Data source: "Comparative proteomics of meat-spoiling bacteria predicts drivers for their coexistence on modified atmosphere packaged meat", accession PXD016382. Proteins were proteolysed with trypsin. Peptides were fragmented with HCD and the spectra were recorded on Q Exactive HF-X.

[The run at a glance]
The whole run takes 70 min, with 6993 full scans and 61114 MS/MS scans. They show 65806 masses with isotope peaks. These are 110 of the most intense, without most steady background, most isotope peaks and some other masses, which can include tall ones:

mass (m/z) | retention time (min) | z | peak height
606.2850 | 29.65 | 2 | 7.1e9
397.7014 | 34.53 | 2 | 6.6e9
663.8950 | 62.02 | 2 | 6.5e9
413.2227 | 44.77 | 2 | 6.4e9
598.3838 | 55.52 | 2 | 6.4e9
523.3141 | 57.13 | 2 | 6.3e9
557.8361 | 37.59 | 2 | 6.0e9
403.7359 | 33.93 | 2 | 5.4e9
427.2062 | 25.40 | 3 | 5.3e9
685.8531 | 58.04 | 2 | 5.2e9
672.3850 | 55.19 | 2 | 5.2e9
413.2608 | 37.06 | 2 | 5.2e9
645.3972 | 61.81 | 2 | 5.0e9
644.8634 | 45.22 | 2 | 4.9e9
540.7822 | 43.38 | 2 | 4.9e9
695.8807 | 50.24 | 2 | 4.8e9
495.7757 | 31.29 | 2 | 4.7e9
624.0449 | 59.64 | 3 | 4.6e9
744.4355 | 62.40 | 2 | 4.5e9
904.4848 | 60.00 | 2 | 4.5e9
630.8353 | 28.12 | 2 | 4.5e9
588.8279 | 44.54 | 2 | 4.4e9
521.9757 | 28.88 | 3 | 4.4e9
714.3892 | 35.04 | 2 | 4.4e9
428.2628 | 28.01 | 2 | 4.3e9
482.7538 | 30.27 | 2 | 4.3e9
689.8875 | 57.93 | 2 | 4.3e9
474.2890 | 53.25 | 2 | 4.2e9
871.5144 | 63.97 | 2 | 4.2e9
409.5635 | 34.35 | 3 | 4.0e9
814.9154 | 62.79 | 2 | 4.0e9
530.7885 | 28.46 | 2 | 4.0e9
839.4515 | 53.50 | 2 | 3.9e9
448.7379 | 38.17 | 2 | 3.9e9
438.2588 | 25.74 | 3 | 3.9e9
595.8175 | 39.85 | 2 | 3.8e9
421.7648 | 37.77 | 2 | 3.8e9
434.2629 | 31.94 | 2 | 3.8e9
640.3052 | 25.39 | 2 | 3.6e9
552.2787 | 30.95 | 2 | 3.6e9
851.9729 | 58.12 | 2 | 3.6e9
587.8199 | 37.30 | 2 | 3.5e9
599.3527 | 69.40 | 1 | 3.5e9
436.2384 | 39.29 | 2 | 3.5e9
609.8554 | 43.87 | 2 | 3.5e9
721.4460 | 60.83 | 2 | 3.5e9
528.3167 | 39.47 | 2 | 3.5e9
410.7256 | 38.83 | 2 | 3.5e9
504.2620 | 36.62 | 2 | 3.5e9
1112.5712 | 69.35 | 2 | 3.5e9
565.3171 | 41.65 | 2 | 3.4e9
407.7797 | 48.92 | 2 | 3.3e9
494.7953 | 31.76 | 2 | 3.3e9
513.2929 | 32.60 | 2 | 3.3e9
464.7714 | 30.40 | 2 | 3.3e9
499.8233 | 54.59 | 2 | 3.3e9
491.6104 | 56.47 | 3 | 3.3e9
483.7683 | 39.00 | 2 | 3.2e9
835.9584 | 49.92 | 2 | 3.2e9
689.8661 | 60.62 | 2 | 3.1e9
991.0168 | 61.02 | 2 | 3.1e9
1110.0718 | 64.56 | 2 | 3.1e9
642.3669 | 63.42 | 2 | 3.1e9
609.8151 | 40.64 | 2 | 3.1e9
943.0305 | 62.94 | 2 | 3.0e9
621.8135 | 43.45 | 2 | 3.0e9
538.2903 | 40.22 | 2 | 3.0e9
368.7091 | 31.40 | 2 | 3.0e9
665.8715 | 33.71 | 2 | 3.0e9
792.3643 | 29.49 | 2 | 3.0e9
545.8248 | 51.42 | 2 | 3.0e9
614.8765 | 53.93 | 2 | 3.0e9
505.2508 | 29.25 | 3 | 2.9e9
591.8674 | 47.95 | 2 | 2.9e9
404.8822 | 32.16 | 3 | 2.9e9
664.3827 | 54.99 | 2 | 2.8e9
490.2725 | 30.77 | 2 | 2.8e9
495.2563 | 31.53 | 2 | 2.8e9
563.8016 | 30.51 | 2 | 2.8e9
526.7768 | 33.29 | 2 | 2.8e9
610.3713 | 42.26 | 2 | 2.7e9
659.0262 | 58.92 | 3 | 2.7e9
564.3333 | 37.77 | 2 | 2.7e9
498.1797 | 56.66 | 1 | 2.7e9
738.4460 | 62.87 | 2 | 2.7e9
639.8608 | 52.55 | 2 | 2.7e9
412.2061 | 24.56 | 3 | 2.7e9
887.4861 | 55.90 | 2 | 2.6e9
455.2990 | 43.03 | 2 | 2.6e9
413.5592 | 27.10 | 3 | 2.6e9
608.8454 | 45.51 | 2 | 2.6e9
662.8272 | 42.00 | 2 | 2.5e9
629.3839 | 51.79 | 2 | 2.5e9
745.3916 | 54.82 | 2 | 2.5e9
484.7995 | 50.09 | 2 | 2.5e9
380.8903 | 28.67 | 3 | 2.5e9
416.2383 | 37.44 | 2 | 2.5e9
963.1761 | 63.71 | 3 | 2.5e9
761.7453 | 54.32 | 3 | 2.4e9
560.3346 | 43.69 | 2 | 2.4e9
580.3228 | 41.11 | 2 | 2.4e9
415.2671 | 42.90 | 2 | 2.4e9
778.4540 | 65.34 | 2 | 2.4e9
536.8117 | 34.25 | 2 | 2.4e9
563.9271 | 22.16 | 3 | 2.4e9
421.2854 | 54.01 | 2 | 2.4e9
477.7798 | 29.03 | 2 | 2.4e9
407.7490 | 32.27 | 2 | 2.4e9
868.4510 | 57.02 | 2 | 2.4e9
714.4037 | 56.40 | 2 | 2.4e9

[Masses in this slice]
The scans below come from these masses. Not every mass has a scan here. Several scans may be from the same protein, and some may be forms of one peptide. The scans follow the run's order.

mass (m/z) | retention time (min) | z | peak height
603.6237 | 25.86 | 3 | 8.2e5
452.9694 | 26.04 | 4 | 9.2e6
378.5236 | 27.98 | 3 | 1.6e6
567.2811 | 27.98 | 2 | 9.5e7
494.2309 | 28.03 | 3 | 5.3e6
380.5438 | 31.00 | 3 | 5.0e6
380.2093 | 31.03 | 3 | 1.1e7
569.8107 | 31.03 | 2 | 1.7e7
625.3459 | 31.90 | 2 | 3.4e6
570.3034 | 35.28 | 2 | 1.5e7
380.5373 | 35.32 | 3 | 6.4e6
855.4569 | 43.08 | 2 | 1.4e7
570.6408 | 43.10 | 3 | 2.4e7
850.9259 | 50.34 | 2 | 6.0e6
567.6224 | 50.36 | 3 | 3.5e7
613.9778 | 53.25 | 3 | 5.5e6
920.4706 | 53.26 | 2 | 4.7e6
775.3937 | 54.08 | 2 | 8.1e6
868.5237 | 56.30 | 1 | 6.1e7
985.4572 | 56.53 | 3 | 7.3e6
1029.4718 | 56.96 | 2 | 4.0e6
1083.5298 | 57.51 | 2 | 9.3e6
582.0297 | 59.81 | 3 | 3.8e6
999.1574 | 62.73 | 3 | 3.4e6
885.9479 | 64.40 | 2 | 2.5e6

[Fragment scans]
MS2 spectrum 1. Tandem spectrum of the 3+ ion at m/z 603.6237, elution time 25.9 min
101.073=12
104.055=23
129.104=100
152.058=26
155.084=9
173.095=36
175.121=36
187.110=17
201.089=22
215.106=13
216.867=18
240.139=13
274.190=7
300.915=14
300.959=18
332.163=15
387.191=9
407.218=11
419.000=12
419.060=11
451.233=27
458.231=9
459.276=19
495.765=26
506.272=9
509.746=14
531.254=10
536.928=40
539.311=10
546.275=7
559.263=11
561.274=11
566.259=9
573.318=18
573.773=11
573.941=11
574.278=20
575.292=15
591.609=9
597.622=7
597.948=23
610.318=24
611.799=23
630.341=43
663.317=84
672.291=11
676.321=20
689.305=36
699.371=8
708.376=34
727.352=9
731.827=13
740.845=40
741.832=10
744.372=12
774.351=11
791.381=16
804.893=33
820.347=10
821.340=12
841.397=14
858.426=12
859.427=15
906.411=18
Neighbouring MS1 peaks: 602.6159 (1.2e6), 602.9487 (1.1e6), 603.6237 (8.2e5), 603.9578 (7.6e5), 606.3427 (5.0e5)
Hits:
1) AEKEETSKDQPDFER (confident, 99%)
Fragment ions:
101.073 → immonium Q
173.095 → a2
175.121 → y1
201.089 → b2
332.163 → y5^2
387.191 → y6-H2O^2
451.233 → y3
458.231 → b4
509.746 → b9^2
536.928 → y13^3
561.274 → y9^2
566.259 → y4
573.773 → b10^2
597.622 → precursor-H2O^3
597.948 → precursor-NH3^3
611.799 → y10^2
663.317 → y5
676.321 → y11^2
731.827 → y12-H2O^2
740.845 → y12^2
774.351 → y6-NH3
791.381 → y6
804.893 → y13^2
906.411 → y7
Probable second peptide in the scan: KGEMQDMQNNGNGQVR (3+, m/z 602.62): y2 274.190, y4 459.276, y5 573.318, y6 630.341, b6 689.305, b7 820.347, y8 858.426

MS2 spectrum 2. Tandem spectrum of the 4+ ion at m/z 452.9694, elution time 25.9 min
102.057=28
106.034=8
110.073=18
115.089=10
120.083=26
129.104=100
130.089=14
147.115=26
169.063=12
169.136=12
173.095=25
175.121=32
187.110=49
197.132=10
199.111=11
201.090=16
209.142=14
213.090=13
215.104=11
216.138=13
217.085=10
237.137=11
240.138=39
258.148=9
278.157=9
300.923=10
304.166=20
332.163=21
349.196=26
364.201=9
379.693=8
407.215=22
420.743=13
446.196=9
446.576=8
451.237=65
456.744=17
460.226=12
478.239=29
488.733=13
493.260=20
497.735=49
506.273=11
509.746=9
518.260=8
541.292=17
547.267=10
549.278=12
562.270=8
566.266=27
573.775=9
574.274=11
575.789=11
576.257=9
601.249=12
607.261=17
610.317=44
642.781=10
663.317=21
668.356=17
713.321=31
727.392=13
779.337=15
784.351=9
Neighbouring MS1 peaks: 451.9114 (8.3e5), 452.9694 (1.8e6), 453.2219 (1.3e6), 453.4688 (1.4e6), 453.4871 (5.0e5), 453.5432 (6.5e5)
The same neutral mass as scan 1, at another charge and at about the same time. Shared peaks include scan 1's b2, b9^2, b10^2, y1, y3, y4, y5 and y5^2.
Hits:
1) AEKEETSKDQPDFER (confident, 99%)
Fragment ions:
102.057 → immonium E
120.083 → immonium F
173.095 → a2
175.121 → y1
201.090 → b2
304.166 → y2
332.163 → y5^2
451.237 → y3
509.746 → b9^2
566.266 → y4
573.775 → b10^2
574.274 → b10^2 13C
663.317 → y5

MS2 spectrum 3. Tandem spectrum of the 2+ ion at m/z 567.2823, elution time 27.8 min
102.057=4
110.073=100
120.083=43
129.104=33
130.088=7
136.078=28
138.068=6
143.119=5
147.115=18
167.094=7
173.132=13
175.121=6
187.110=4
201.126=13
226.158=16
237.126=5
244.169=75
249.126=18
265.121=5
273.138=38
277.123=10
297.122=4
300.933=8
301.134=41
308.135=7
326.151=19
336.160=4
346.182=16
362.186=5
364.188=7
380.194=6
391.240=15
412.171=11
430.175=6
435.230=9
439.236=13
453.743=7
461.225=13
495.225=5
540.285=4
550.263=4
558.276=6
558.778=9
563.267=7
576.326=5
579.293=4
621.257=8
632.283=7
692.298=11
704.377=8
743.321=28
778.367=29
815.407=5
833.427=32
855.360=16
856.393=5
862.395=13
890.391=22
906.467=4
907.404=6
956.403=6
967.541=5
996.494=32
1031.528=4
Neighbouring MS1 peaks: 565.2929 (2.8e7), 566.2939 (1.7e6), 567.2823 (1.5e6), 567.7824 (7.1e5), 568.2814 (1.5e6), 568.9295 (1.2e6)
Hits:
1) HYEQGQFPK (confident, 99%)
Fragment ions:
102.057 → immonium E
110.073 → immonium H
120.083 → immonium F
129.104 → y1-H2O
130.088 → y1-NH3
136.078 → immonium Y
147.115 → y1
226.158 → y2-H2O
244.169 → y2
273.138 → a2
301.134 → b2
308.135 → b5^2
391.240 → y3
412.171 → b3-H2O
430.175 → b3
558.276 → precursor-H2O^2
576.326 → y5
704.377 → y6
743.321 → b6
833.427 → y7
862.395 → a7
890.391 → b7
996.494 → y8

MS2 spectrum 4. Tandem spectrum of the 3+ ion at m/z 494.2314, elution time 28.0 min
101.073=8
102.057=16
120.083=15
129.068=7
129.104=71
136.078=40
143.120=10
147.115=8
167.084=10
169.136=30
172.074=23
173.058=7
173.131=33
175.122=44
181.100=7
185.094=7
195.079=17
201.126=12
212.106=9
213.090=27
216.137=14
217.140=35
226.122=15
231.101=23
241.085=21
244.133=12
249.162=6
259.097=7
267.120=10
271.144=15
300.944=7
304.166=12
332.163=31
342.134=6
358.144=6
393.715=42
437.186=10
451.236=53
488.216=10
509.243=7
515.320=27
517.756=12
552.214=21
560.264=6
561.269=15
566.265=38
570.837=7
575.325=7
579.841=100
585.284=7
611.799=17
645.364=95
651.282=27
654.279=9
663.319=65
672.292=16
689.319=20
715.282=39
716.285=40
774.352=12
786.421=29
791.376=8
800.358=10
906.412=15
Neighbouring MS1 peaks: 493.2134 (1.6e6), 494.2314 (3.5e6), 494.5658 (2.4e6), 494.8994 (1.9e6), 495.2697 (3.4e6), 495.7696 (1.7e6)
Compared with scan 2, this peptide measures about 328.18 Da lighter. Shared peaks include scan 2's y1, y2, y3, y4, y5 and y5^2.
Hits:
1) EETSKDQPDFER (confident, 99%)
Fragment ions:
101.073 → immonium Q
102.057 → a1
120.083 → immonium F
175.122 → y1
226.122 → y3^2
231.101 → a2
241.085 → b2-H2O
259.097 → b2
304.166 → y2
332.163 → y5^2
342.134 → b3-H2O
451.236 → y3
509.243 → y8-NH3^2
517.756 → y8^2
561.269 → y9^2
566.265 → y4
611.799 → y10^2
663.319 → y5
672.292 → b6-H2O
774.352 → y6-NH3
791.376 → y6
800.358 → b7-H2O
906.412 → y7

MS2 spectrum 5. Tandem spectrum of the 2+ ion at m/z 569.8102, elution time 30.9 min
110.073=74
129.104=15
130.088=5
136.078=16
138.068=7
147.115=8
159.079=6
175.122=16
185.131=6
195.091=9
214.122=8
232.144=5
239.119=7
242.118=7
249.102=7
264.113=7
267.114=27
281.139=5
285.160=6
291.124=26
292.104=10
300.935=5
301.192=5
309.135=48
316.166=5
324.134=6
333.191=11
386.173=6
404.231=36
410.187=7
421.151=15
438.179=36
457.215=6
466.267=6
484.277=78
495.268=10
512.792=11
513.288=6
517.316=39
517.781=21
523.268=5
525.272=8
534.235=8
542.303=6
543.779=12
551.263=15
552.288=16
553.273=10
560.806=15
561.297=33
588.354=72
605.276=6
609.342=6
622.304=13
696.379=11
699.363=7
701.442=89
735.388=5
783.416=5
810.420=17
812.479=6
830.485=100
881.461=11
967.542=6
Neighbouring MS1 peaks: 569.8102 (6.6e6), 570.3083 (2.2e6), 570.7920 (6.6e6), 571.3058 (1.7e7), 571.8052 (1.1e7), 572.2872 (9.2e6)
Hits:
1) NGHELAIATGR (confident, 99%)
Fragment ions:
110.073 → immonium H
159.079 → int TG
175.122 → y1
185.131 → int LA
195.091 → int GH
232.144 → y2
239.119 → int HE-CO
249.102 → int HE-H2O
267.114 → int HE
281.139 → a3
291.124 → b3-H2O
309.135 → b3
316.166 → y3-NH3
324.134 → int GHE
333.191 → y3
404.231 → y4
410.187 → a4
421.151 → b4-NH3
438.179 → b4
484.277 → y9^2
512.792 → y10^2
517.316 → y5
523.268 → a5
534.235 → b5-NH3
551.263 → b5
560.806 → precursor-H2O^2
561.297 → precursor-NH3^2
588.354 → y6
605.276 → b6-NH3
622.304 → b6
701.442 → y7
735.388 → b7
812.479 → y8-H2O
830.485 → y8
967.542 → y9

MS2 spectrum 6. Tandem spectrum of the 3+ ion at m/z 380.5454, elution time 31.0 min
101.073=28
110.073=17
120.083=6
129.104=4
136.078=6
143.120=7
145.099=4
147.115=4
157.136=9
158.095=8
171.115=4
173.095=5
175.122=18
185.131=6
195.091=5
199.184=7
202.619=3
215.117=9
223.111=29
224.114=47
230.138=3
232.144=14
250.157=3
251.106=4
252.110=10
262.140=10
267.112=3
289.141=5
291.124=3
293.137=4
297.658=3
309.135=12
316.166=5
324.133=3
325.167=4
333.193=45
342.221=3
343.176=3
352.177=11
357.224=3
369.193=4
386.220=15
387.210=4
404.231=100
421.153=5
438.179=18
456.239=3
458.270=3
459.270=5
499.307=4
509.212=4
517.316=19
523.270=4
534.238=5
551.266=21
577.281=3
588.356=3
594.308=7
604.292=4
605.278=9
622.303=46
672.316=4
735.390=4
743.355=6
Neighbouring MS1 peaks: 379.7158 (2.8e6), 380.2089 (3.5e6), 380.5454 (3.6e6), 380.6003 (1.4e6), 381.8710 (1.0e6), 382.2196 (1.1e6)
Hits:
1) NGHELAIATGR selected as M+1 (confident, 99%)
Fragment ions:
110.073 → immonium H
145.099 → int AT-CO
157.136 → int LA-CO
158.095 → y1-NH3
173.095 → int AT
175.122 → y1
185.131 → int LA
195.091 → int GH
202.619 → y4^2
215.117 → y2-NH3
232.144 → y2
250.157 → y5-H2O^2
267.112 → int HE
291.124 → b3-H2O
309.135 → b3
316.166 → y3-NH3
324.133 → int GHE
333.193 → y3
342.221 → y7-H2O^2
386.220 → y4-H2O
404.231 → y4
421.153 → b4-NH3
438.179 → b4
499.307 → y5-H2O
517.316 → y5
523.270 → a5
534.238 → b5-NH3
551.266 → b5
588.356 → y6
594.308 → a6
604.292 → b6-H2O
605.278 → b6-NH3
622.303 → b6
735.390 → b7

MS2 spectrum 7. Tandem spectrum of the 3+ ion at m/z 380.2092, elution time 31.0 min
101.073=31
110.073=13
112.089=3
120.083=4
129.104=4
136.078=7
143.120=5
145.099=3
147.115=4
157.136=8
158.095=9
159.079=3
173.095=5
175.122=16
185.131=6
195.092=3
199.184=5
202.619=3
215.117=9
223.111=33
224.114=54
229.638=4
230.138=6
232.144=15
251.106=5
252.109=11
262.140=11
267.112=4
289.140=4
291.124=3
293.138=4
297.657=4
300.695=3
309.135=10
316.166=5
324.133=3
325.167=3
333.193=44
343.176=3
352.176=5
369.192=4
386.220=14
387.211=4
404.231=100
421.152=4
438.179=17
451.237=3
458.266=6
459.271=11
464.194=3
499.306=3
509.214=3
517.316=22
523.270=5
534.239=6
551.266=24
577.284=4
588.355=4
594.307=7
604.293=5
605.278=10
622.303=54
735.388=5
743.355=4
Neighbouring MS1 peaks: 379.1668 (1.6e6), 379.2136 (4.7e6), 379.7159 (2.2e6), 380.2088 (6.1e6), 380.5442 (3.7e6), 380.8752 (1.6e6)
Same neutral mass as scan 5, at another charge and at about the same time. Recurring here: that scan's b6, b7, y1, y2, y3, y4, y5 and y6.
Hits:
1) NGHELAIATGR (confident, 99%)
Fragment ions:
110.073 → immonium H
112.089 → immonium R-NH3
145.099 → int AT-CO
157.136 → int LA-CO
158.095 → y1-NH3
159.079 → int TG
173.095 → int AT
175.122 → y1
185.131 → int LA
195.092 → int GH
202.619 → y4^2
215.117 → y2-NH3
232.144 → y2
267.112 → int HE
291.124 → b3-H2O
309.135 → b3
316.166 → y3-NH3
324.133 → int GHE
333.193 → y3
386.220 → y4-H2O
404.231 → y4
421.152 → b4-NH3
438.179 → b4
451.237 → int HELA
499.306 → y5-H2O
517.316 → y5
523.270 → a5
534.239 → b5-NH3
551.266 → b5
588.355 → y6
594.307 → a6
604.293 → b6-H2O
605.278 → b6-NH3
622.303 → b6
735.388 → b7

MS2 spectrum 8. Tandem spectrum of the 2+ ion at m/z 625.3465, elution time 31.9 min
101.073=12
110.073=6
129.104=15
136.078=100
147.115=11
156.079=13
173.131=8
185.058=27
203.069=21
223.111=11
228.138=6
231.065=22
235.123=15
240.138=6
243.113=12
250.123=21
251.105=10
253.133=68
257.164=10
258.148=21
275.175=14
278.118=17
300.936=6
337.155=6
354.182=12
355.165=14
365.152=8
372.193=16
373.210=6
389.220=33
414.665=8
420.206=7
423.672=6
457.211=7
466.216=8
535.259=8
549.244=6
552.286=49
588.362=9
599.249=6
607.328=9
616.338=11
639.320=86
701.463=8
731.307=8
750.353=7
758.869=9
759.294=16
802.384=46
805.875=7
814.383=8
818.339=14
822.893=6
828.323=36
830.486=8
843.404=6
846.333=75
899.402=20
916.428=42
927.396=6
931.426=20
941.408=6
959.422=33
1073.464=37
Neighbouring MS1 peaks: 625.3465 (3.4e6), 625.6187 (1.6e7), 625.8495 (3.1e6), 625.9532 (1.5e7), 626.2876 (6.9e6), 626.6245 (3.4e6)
Hits: unknown

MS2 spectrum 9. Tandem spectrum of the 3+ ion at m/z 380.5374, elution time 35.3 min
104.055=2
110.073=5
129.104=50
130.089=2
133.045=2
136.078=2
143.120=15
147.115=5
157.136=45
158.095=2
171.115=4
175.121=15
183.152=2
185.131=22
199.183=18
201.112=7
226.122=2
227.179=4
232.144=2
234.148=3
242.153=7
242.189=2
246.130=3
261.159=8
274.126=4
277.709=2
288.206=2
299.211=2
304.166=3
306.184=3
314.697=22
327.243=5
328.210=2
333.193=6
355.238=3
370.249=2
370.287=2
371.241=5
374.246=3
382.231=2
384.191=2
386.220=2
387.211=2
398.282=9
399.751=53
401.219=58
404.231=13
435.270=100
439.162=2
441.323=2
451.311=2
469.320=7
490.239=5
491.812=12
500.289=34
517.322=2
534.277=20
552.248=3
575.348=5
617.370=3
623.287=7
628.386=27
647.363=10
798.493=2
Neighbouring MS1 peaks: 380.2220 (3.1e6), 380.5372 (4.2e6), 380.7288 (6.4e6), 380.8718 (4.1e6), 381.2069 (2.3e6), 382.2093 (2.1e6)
Against scan 5, this peptide measures about 0.98 Da heavier. Recurring here: scan 5's y1, y2, y3 and y4. Shifted by that mass: scan 5's b4 to 439.162, b5 to 552.248, b6 to 623.287.
Hits:
1) N[Deamidated]GHELAIATGR (fairly confident, 85%)
Fragment ions:
110.073 → immonium H
158.095 → y1-NH3
175.121 → y1
232.144 → y2
333.193 → y3
386.220 → y4-H2O
404.231 → y4
439.162 → b4
500.289 → y5-NH3
552.248 → b5
623.287 → b6

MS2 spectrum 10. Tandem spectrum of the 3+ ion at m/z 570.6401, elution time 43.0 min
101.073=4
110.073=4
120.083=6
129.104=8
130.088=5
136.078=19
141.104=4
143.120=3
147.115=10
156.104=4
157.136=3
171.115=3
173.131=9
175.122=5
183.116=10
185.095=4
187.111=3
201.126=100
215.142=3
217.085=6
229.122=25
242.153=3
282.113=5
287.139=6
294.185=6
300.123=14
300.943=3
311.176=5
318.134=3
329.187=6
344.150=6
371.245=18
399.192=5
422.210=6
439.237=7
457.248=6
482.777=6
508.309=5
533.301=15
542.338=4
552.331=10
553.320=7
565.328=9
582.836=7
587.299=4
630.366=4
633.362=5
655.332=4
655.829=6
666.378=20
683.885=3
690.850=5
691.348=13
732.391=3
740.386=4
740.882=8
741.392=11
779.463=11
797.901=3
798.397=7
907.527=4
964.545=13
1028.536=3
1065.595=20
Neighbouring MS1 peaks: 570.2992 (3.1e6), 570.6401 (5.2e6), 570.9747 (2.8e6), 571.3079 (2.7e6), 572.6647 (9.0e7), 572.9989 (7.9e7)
Hits:
1) DIDTTVTGQITGHPVR (confident, 99%)
Fragment ions:
101.073 → immonium Q
110.073 → immonium H
175.122 → y1
201.126 → a2
215.142 → int IT
217.085 → int DT
229.122 → b2
242.153 → int QI
287.139 → int TGQ
300.123 → int DTT-H2O
318.134 → int DTT
344.150 → b3
371.245 → y3
482.777 → y9^2
508.309 → y4
533.301 → y10^2
565.328 → y5
582.836 → y11^2
633.362 → y12^2
666.378 → y6
683.885 → y13^2
732.391 → y14-H2O^2
741.392 → y14^2
779.463 → y7
907.527 → y8
964.545 → y9
1065.595 → y10

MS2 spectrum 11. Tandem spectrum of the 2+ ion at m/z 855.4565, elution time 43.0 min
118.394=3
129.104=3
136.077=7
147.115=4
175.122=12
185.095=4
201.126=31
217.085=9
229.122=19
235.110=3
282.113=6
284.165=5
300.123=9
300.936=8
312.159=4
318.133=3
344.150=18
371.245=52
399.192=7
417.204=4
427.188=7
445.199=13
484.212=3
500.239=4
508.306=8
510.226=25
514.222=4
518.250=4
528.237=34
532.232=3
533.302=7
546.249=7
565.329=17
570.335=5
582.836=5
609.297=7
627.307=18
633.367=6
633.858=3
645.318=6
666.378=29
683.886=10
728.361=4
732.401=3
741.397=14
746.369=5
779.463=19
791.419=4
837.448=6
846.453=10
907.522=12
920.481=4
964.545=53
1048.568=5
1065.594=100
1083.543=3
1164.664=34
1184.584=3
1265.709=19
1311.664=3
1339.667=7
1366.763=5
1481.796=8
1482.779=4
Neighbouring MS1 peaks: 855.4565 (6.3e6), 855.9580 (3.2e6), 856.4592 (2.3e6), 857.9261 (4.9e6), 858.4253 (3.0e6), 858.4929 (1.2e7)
Same neutral mass as scan 10, in a different charge state and at about the same time. Shared peaks include that scan's y7, y8, y9, y10, y10^2, y11^2, y13^2 and y14^2.
Hits:
1) DIDTTVTGQITGHPVR (confident, 99%)
Fragment ions:
175.122 → y1
201.126 → a2
217.085 → int DT
229.122 → b2
300.123 → int DTT-H2O
318.133 → int DTT
344.150 → b3
371.245 → y3
417.204 → a4
427.188 → b4-H2O
445.199 → b4
508.306 → y4
518.250 → a5
528.237 → b5-H2O
533.302 → y10^2
546.249 → b5
565.329 → y5
582.836 → y11^2
627.307 → b6-H2O
645.318 → b6
666.378 → y6
683.886 → y13^2
728.361 → b7-H2O
741.397 → y14^2
746.369 → b7
779.463 → y7
846.453 → precursor-H2O^2
907.522 → y8
964.545 → y9
1048.568 → y10-NH3
1065.594 → y10
1164.664 → y11
1265.709 → y12
1311.664 → a13
1339.667 → b13
1366.763 → y13
1481.796 → y14

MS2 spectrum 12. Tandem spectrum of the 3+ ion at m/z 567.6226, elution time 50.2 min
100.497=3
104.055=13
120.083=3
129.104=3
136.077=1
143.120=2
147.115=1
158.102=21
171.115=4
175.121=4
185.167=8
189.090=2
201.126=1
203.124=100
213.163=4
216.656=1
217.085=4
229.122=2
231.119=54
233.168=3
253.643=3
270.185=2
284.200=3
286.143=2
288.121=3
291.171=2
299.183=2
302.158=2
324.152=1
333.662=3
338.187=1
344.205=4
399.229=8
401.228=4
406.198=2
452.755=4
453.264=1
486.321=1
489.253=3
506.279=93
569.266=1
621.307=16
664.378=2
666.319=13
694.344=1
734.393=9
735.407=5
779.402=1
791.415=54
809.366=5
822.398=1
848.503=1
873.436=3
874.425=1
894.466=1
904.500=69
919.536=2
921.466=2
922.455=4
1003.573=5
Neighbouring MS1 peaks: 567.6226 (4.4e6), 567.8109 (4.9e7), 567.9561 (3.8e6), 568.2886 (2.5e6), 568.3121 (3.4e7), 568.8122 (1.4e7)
Hits:
1) WHDVGVDILPYDGSK (fairly confident, 90%)
Fragment ions:
129.104 → y1-H2O
136.077 → immonium Y
147.115 → y1
291.171 → y3
324.152 → b2
333.662 → y6^2
406.198 → y4
569.266 → y5
666.319 → y6
694.344 → b6
779.402 → y7
809.366 → b7
922.455 → b8
Probable second peptide in the scan: MVLGLDPAYR (2+, m/z 567.81): y1 175.121, b2 231.119, y2 338.187, b3 344.205, b4 401.228, y4 506.279, y5 621.307, y6 734.393, y7 791.415, y8 904.500, y9 1003.573

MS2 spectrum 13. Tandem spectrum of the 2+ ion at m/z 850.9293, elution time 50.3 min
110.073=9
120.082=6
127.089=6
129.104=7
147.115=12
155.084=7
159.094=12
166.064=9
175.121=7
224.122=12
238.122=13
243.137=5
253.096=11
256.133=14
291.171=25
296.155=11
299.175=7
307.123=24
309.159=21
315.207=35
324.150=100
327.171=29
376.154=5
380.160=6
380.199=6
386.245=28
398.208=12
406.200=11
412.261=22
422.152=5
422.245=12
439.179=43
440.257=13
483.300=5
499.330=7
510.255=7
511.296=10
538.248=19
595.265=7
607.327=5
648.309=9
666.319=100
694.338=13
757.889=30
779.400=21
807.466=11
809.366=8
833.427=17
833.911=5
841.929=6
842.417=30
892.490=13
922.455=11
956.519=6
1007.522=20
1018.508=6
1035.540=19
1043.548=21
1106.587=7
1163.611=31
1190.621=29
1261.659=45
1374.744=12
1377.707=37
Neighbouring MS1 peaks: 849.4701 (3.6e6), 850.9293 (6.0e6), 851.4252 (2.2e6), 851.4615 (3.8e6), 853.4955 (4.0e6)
The same neutral mass as scan 12, in a different charge state and at about the same time. The peaks in common include that scan's b6, b7, b8, y1, y3, y4, y6 and y7.
Hits:
1) WHDVGVDILPYDGSK (confident, 99%)
Fragment ions:
110.073 → immonium H
129.104 → y1-H2O
147.115 → y1
159.094 → immonium W
253.096 → int HD
291.171 → y3
296.155 → a2
324.150 → b2
376.154 → int PYD
406.200 → y4
439.179 → b3
510.255 → a4
538.248 → b4
595.265 → b5
648.309 → y6-H2O
666.319 → y6
694.338 → b6
757.889 → y14^2
779.400 → y7
809.366 → b7
841.929 → precursor-H2O^2
842.417 → precursor-NH3^2
892.490 → y8
922.455 → b8
1007.522 → y9
1035.540 → b9
1106.587 → y10
1163.611 → y11
1377.707 → y13
Probable second peptide in the scan: GPTAIAFSNEDVIAPAK (2+, m/z 850.96): b2 155.084, b3 256.133, y3 315.207, b4 327.171, y4 386.245, b5 440.257, y5 499.330, b6 511.296, y9 956.519, y10 1043.548, y11 1190.621, y12 1261.659, y13 1374.744

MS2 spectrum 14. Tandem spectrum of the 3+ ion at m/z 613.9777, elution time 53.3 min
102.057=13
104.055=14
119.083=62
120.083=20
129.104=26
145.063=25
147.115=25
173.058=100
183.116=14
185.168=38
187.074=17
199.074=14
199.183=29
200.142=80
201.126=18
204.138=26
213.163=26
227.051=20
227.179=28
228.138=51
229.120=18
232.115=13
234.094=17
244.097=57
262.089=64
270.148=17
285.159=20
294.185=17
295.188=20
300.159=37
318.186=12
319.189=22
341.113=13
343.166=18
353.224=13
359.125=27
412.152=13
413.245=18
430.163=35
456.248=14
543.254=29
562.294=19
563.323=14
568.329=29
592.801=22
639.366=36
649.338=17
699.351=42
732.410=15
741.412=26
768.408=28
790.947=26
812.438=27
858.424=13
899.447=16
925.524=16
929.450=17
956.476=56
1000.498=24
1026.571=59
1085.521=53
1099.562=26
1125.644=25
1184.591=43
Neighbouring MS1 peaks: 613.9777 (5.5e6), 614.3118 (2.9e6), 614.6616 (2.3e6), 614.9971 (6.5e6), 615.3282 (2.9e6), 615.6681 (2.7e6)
Hits:
1) DGADAIIVEGMEAGGHIGK (confident, 99%)
Fragment ions:
102.057 → immonium E
104.055 → immonium M
129.104 → y1-H2O
145.063 → a2
147.115 → y1
173.058 → b2
204.138 → y2
244.097 → b3
300.159 → int DAI
341.113 → b4-H2O
359.125 → b4
412.152 → b5-H2O
413.245 → int DAII
430.163 → b5
543.254 → b6
568.329 → y6
592.801 → y12^2
639.366 → y7
649.338 → y13^2
768.408 → y8
899.447 → y9
956.476 → y10
1085.521 → y11
1184.591 → y12

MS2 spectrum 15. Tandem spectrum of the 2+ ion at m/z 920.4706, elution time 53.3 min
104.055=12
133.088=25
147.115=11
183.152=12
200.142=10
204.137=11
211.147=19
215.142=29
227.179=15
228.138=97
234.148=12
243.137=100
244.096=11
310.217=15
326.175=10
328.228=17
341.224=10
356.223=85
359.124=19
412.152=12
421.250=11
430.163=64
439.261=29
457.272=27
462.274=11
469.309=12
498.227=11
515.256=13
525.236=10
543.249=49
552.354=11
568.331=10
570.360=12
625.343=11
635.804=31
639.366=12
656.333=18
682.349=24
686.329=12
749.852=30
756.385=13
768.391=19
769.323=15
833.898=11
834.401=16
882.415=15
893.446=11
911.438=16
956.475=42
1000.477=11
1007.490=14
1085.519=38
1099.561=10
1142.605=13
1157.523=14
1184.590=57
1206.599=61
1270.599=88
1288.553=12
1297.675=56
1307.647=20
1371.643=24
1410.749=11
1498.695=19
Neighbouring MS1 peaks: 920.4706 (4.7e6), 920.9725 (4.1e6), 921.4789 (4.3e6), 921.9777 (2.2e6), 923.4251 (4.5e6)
The same neutral mass as scan 14, at another charge and at about the same time. Shared peaks include scan 14's b6, y1, y2, y6, y7, y10, y11 and y12.
Hits:
1) DGADAIIVEGMEAGGHIGK (fairly confident, 90%)
Fragment ions:
104.055 → immonium M
147.115 → y1
204.137 → y2
244.096 → b3
359.124 → b4
412.152 → b5-H2O
430.163 → b5
515.256 → a6
525.236 → b6-H2O
543.249 → b6
568.331 → y6
639.366 → y7
656.333 → b7
956.475 → y10
1085.519 → y11
1184.590 → y12
1297.675 → y13
1410.749 → y14

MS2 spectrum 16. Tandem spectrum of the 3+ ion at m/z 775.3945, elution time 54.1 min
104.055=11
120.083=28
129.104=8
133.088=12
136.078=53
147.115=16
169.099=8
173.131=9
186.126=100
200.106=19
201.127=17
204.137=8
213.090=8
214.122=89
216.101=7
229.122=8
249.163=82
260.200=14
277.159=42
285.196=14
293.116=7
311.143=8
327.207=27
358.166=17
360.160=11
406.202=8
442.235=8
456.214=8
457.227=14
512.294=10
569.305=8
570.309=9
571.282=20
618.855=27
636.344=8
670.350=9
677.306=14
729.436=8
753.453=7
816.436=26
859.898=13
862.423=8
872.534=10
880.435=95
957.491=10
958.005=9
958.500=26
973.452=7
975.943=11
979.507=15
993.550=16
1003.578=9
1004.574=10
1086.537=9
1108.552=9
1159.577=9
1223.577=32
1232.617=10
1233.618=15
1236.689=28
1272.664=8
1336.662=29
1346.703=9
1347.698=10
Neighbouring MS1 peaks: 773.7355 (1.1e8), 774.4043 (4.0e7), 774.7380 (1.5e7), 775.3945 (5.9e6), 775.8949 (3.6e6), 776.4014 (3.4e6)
Hits:
1) RAVIDGDMDAGSMMSGQIAGLVK selected as M+2 (tentative, 50%)
Fragment ions:
104.055 → immonium M
147.115 → y1
872.534 → y9
973.452 → b9
1003.578 → y10
1004.574 → y10 13C

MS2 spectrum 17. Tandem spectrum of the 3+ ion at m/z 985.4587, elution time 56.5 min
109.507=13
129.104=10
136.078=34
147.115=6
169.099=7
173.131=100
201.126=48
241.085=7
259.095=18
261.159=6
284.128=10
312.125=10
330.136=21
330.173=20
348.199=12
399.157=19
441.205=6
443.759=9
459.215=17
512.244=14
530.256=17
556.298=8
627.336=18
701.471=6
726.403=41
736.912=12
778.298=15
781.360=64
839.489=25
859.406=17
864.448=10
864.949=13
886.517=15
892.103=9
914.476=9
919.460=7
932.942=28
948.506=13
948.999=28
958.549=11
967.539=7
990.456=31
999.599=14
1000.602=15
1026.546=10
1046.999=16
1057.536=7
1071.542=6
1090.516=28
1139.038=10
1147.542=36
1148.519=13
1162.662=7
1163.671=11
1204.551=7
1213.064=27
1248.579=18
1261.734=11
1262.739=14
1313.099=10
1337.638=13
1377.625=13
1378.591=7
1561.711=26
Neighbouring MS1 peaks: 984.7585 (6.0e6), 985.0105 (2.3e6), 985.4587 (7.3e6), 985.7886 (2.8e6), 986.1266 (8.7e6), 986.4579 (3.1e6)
Hits:
1) SIEEAMNSIDFGVPDYDREFYQSNK (confident, 99%)
Fragment ions:
129.104 → y1-H2O
136.078 → immonium Y
147.115 → y1
173.131 → a2
201.126 → b2
241.085 → int EE-H2O
259.095 → int EE
261.159 → y2
312.125 → int EEA-H2O
330.136 → int EEA
330.173 → b3
441.205 → b4-H2O
459.215 → b4
512.244 → b5-H2O
530.256 → b5
781.360 → y12^2
859.406 → y14^2
932.942 → y15^2
990.456 → y16^2
1046.999 → y17^2
1071.542 → y8
1090.516 → y18^2
1147.542 → y19^2
1204.551 → y20-NH3^2
1213.064 → y20^2
1248.579 → y21^2
1313.099 → y22^2
1377.625 → y23^2
1561.711 → y12

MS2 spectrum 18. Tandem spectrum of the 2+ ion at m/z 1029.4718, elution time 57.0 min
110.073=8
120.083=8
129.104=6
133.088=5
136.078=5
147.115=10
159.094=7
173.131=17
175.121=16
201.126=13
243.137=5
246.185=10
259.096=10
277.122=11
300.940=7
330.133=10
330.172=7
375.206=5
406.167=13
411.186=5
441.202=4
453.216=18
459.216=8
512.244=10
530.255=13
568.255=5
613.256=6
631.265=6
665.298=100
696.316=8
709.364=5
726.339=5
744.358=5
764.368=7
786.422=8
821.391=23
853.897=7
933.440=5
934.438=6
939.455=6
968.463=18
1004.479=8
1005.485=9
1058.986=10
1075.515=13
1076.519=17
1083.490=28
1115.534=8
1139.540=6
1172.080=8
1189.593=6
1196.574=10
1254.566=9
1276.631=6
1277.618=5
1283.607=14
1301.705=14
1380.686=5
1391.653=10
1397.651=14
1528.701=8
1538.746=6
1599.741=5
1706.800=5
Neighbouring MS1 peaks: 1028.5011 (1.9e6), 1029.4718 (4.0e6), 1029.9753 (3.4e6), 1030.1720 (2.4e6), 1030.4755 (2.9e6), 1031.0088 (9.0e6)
Relative to scan 17, the neutral mass is about 896.43 Da lighter. Recurring here: scan 17's b2, b3, b4 and b5. Shifted by that mass: scan 17's y8 to 175.121 (y1 here), y12 to 665.298 (y5 here).
Hits:
1) SIEEAMNSIDFGVPDYDR (confident, 99%)
Fragment ions:
120.083 → immonium F
136.078 → immonium Y
173.131 → a2
175.121 → y1
201.126 → b2
243.137 → int IE
259.096 → int EE
330.133 → int EEA
330.172 → b3
441.202 → b4-H2O
453.216 → y3
459.216 → b4
512.244 → b5-H2O
530.255 → b5
665.298 → y5
764.368 → y6
821.391 → y7
968.463 → y8
1083.490 → y9
1196.574 → y10
1283.607 → y11
1397.651 → y12
1528.701 → y13
1599.741 → y14
Probable second peptide in the scan: TGNEDLIILHC[Carbamidomethyl]LPAFHDAETEYGQDVK (3+, m/z 1029.17): y1 147.115, y2 246.185, y6 709.364, y8 939.455, y10 1139.540, y11 1254.566, y15 1706.800

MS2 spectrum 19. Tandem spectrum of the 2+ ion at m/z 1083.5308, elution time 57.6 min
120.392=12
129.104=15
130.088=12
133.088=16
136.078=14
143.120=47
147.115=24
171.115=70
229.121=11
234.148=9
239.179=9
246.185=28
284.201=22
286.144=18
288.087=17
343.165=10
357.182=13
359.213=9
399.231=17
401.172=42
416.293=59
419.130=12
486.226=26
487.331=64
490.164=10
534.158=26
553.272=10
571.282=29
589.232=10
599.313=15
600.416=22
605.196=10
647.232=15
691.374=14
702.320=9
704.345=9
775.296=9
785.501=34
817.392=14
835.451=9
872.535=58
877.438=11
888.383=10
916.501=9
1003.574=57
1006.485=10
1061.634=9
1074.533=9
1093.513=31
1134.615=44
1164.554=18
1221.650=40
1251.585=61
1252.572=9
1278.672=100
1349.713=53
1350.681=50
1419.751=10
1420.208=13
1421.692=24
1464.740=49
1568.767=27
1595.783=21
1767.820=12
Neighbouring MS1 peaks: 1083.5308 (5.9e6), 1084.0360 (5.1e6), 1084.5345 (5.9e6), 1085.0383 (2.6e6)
Hits:
1) AVIDGDMDAGSMMSGQIAGLVK (confident, 99%)
Fragment ions:
129.104 → y1-H2O
130.088 → y1-NH3
143.120 → a2
147.115 → y1
171.115 → b2
229.121 → int ID
246.185 → y2
284.201 → b3
288.087 → int DGD
399.231 → b4
401.172 → int IDGD
416.293 → y4
419.130 → int DGDM
487.331 → y5
553.272 → b6-H2O
571.282 → b6
600.416 → y6
702.320 → b7
785.501 → y8
872.535 → y9
888.383 → b9
1003.574 → y10
1074.533 → precursor-H2O^2
1134.615 → y11
1221.650 → y12
1278.672 → y13
1349.713 → y14
1464.740 → y15
1595.783 → y16
1767.820 → y18
Probable second peptide in the scan: GLDAEIFAVSASEADTNLESK (2+, m/z 1084.03): y2 234.148, b3 286.144, b4 357.182, b5 486.226, b6 599.313, y6 691.374, y8 877.438, y9 1006.485, y10 1093.513, y11 1164.554, y12 1251.585, y14 1421.692, y15 1568.767

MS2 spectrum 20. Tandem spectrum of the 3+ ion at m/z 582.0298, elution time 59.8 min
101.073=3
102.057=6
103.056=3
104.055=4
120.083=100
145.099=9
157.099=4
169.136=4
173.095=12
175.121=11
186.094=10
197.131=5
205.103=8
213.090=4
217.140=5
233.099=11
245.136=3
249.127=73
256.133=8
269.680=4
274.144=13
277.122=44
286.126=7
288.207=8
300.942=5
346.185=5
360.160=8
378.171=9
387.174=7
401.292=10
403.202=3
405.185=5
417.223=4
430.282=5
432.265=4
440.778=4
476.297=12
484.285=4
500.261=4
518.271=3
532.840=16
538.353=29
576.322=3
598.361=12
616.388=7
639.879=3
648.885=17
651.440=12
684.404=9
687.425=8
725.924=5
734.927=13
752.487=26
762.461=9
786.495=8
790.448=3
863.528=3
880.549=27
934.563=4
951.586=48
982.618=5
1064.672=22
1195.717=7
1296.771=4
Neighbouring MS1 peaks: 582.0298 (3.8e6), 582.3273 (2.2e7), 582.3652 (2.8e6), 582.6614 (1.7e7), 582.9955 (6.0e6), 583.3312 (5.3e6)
Hits:
1) EHGIIVIPVVASVALAR (fairly confident, 90%)
Fragment ions:
102.057 → a1
175.121 → y1
430.282 → y4
616.388 → y6
687.425 → y7
762.461 → b7
786.495 → y8
982.618 → y10
Probable second peptide in the scan: FETATMLAQTIHLLR (3+, m/z 582.33): b2 277.122, y2 288.207, b3 378.171, y3 401.292, y4 538.353, y5 651.440, y6 752.487, y7 880.549, y8 951.586, y9 1064.672, y10 1195.717, y11 1296.771

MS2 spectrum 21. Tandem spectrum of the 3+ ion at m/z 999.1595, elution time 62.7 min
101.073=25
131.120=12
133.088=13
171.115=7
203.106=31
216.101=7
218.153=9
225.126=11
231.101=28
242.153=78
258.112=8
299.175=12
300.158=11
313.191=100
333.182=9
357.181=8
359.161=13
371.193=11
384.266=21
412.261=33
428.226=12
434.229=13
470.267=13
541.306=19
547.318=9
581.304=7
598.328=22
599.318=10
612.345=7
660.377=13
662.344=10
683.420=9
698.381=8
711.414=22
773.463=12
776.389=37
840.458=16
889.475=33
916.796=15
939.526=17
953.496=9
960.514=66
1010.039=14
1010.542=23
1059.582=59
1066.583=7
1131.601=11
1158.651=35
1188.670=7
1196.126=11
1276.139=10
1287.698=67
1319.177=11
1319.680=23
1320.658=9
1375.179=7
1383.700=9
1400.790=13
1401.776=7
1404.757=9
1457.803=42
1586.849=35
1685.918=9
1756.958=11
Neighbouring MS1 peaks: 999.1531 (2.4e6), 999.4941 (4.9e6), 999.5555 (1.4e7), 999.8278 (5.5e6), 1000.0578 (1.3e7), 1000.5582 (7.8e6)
Hits:
1) TEQSC[Carbamidomethyl]EEIIQELMSESQTVIEQQKK (fairly confident, 90%)
Fragment ions:
101.073 → immonium Q
203.106 → a2
231.101 → b2
359.161 → b3
660.377 → y5
773.463 → y6
889.475 → y15^2
953.496 → y16^2
1010.039 → y17^2
1010.542 → y17^2 13C
1066.583 → y18^2
1188.670 → y10
1404.757 → y12
Probable second peptide in the scan: IQAVEGIEVVAINDLTDAK (2+, m/z 999.56): y2 218.153, b2 242.153, b3 313.191, y3 333.182, b4 412.261, y4 434.229, b5 541.306, y5 547.318, b6 598.328, y6 662.344, b7 711.414, y7 776.389, b8 840.458, b9 939.526, y9 960.514, y10 1059.582, y11 1158.651, y12 1287.698, y13 1400.790, y14 1457.803, y15 1586.849, y16 1685.918, y17 1756.958

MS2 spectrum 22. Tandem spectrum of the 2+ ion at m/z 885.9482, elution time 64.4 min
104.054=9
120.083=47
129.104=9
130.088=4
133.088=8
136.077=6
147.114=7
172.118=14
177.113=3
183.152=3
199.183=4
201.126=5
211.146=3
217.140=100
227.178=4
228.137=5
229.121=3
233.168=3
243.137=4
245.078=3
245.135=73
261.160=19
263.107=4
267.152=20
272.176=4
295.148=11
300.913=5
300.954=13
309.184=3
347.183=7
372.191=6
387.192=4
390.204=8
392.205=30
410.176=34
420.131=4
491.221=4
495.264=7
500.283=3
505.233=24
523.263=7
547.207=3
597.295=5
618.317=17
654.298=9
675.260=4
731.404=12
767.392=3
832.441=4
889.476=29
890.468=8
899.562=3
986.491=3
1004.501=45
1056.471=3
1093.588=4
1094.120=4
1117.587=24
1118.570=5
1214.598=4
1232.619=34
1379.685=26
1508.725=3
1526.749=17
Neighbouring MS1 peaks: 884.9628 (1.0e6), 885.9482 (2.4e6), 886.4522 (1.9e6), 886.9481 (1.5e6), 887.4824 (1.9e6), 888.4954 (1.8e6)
Hits:
1) MIFFDIDGTLLDENK (confident, 99%)
Fragment ions:
104.054 → immonium M
120.083 → immonium F
129.104 → y1-H2O
130.088 → y1-NH3
147.114 → y1
199.183 → int LL-CO
201.126 → int DI-CO
217.140 → a2
227.178 → int LL
229.121 → int DI
245.078 → int DE
245.135 → b2
261.160 → y2
263.107 → int FD
267.152 → int FF-CO
295.148 → int FF
372.191 → y3-H2O
387.192 → int IDGT
390.204 → y3
392.205 → b3
410.176 → int FFD
491.221 → int FDID
505.233 → y4
523.263 → int IFFD
618.317 → y5
654.298 → b5
731.404 → y6
767.392 → b6
832.441 → y7
889.476 → y8
986.491 → y9-H2O
1004.501 → y9
1117.587 → y10
1214.598 → y11-H2O
1232.619 → y11
1379.685 → y12
1508.725 → y13-H2O
1526.749 → y13

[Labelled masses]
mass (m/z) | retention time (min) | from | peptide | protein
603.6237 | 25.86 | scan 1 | AEKEETSKDQPDFER | fabK
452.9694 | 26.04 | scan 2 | AEKEETSKDQPDFER | fabK
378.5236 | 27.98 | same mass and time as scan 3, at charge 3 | HYEQGQFPK | Cof-type HAD-IIB family hydrolase (A0A2R8A0X2)
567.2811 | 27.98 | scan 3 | HYEQGQFPK | Cof-type HAD-IIB family hydrolase (A0A2R8A0X2)
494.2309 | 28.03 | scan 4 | EETSKDQPDFER | fabK
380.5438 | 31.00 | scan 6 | NGHELAIATGR selected as M+1 | Cof-type HAD-IIB family hydrolase (A0A2R8A0X2)
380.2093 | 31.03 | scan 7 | NGHELAIATGR | Cof-type HAD-IIB family hydrolase (A0A2R8A0X2)
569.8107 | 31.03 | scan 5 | NGHELAIATGR | Cof-type HAD-IIB family hydrolase (A0A2R8A0X2)
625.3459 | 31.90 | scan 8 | unlabelled | -
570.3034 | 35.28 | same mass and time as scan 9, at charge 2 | N[Deamidated]GHELAIATGR | Cof-type HAD-IIB family hydrolase (A0A2R8A0X2)
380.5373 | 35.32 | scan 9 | N[Deamidated]GHELAIATGR | Cof-type HAD-IIB family hydrolase (A0A2R8A0X2)
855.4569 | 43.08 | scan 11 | DIDTTVTGQITGHPVR | fabK
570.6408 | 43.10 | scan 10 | DIDTTVTGQITGHPVR | fabK
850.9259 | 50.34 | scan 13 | WHDVGVDILPYDGSK | Cof-type HAD-IIB family hydrolase (A0A2R8A0X2)
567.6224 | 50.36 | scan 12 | WHDVGVDILPYDGSK | Cof-type HAD-IIB family hydrolase (A0A2R8A0X2)
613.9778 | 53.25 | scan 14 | DGADAIIVEGMEAGGHIGK | fabK
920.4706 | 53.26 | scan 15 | DGADAIIVEGMEAGGHIGK | fabK
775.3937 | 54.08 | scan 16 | RAVIDGDMDAGSMMSGQIAGLVK selected as M+2 (uncertain) | fabK, if the peptide is right
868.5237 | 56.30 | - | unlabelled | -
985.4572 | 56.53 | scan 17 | SIEEAMNSIDFGVPDYDREFYQSNK | Cof-type HAD-IIB family hydrolase (A0A2R8A0X2)
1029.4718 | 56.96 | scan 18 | SIEEAMNSIDFGVPDYDR | Cof-type HAD-IIB family hydrolase (A0A2R8A0X2)
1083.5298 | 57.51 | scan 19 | AVIDGDMDAGSMMSGQIAGLVK | fabK
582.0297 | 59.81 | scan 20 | EHGIIVIPVVASVALAR | fabK
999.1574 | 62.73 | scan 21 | TEQSC[Carbamidomethyl]EEIIQELMSESQTVIEQQKK | fabK
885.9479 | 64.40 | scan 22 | MIFFDIDGTLLDENK | Cof-type HAD-IIB family hydrolase (A0A2R8A0X2)

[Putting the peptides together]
- Scans 1, 2, 4, 10, 11, 14, 15, 19, 20 and 21: 7 peptides of Probable nitronate monooxygenase (fabK, A0A2R8A060). These scans cover residues 108-124, 129-147, 215-230, 243-257 and 269-315 of its 318 residues. Scan 16 may belong here too.
- Scans 3, 5, 6, 7, 9, 12, 13, 17, 18 and 22: 6 peptides of Cof-type HAD-IIB family hydrolase (CKN69_11285, A0A2R8A0X2). These scans cover residues 5-19, 35-45, 119-143, 158-166 and 172-186 of its 259 residues.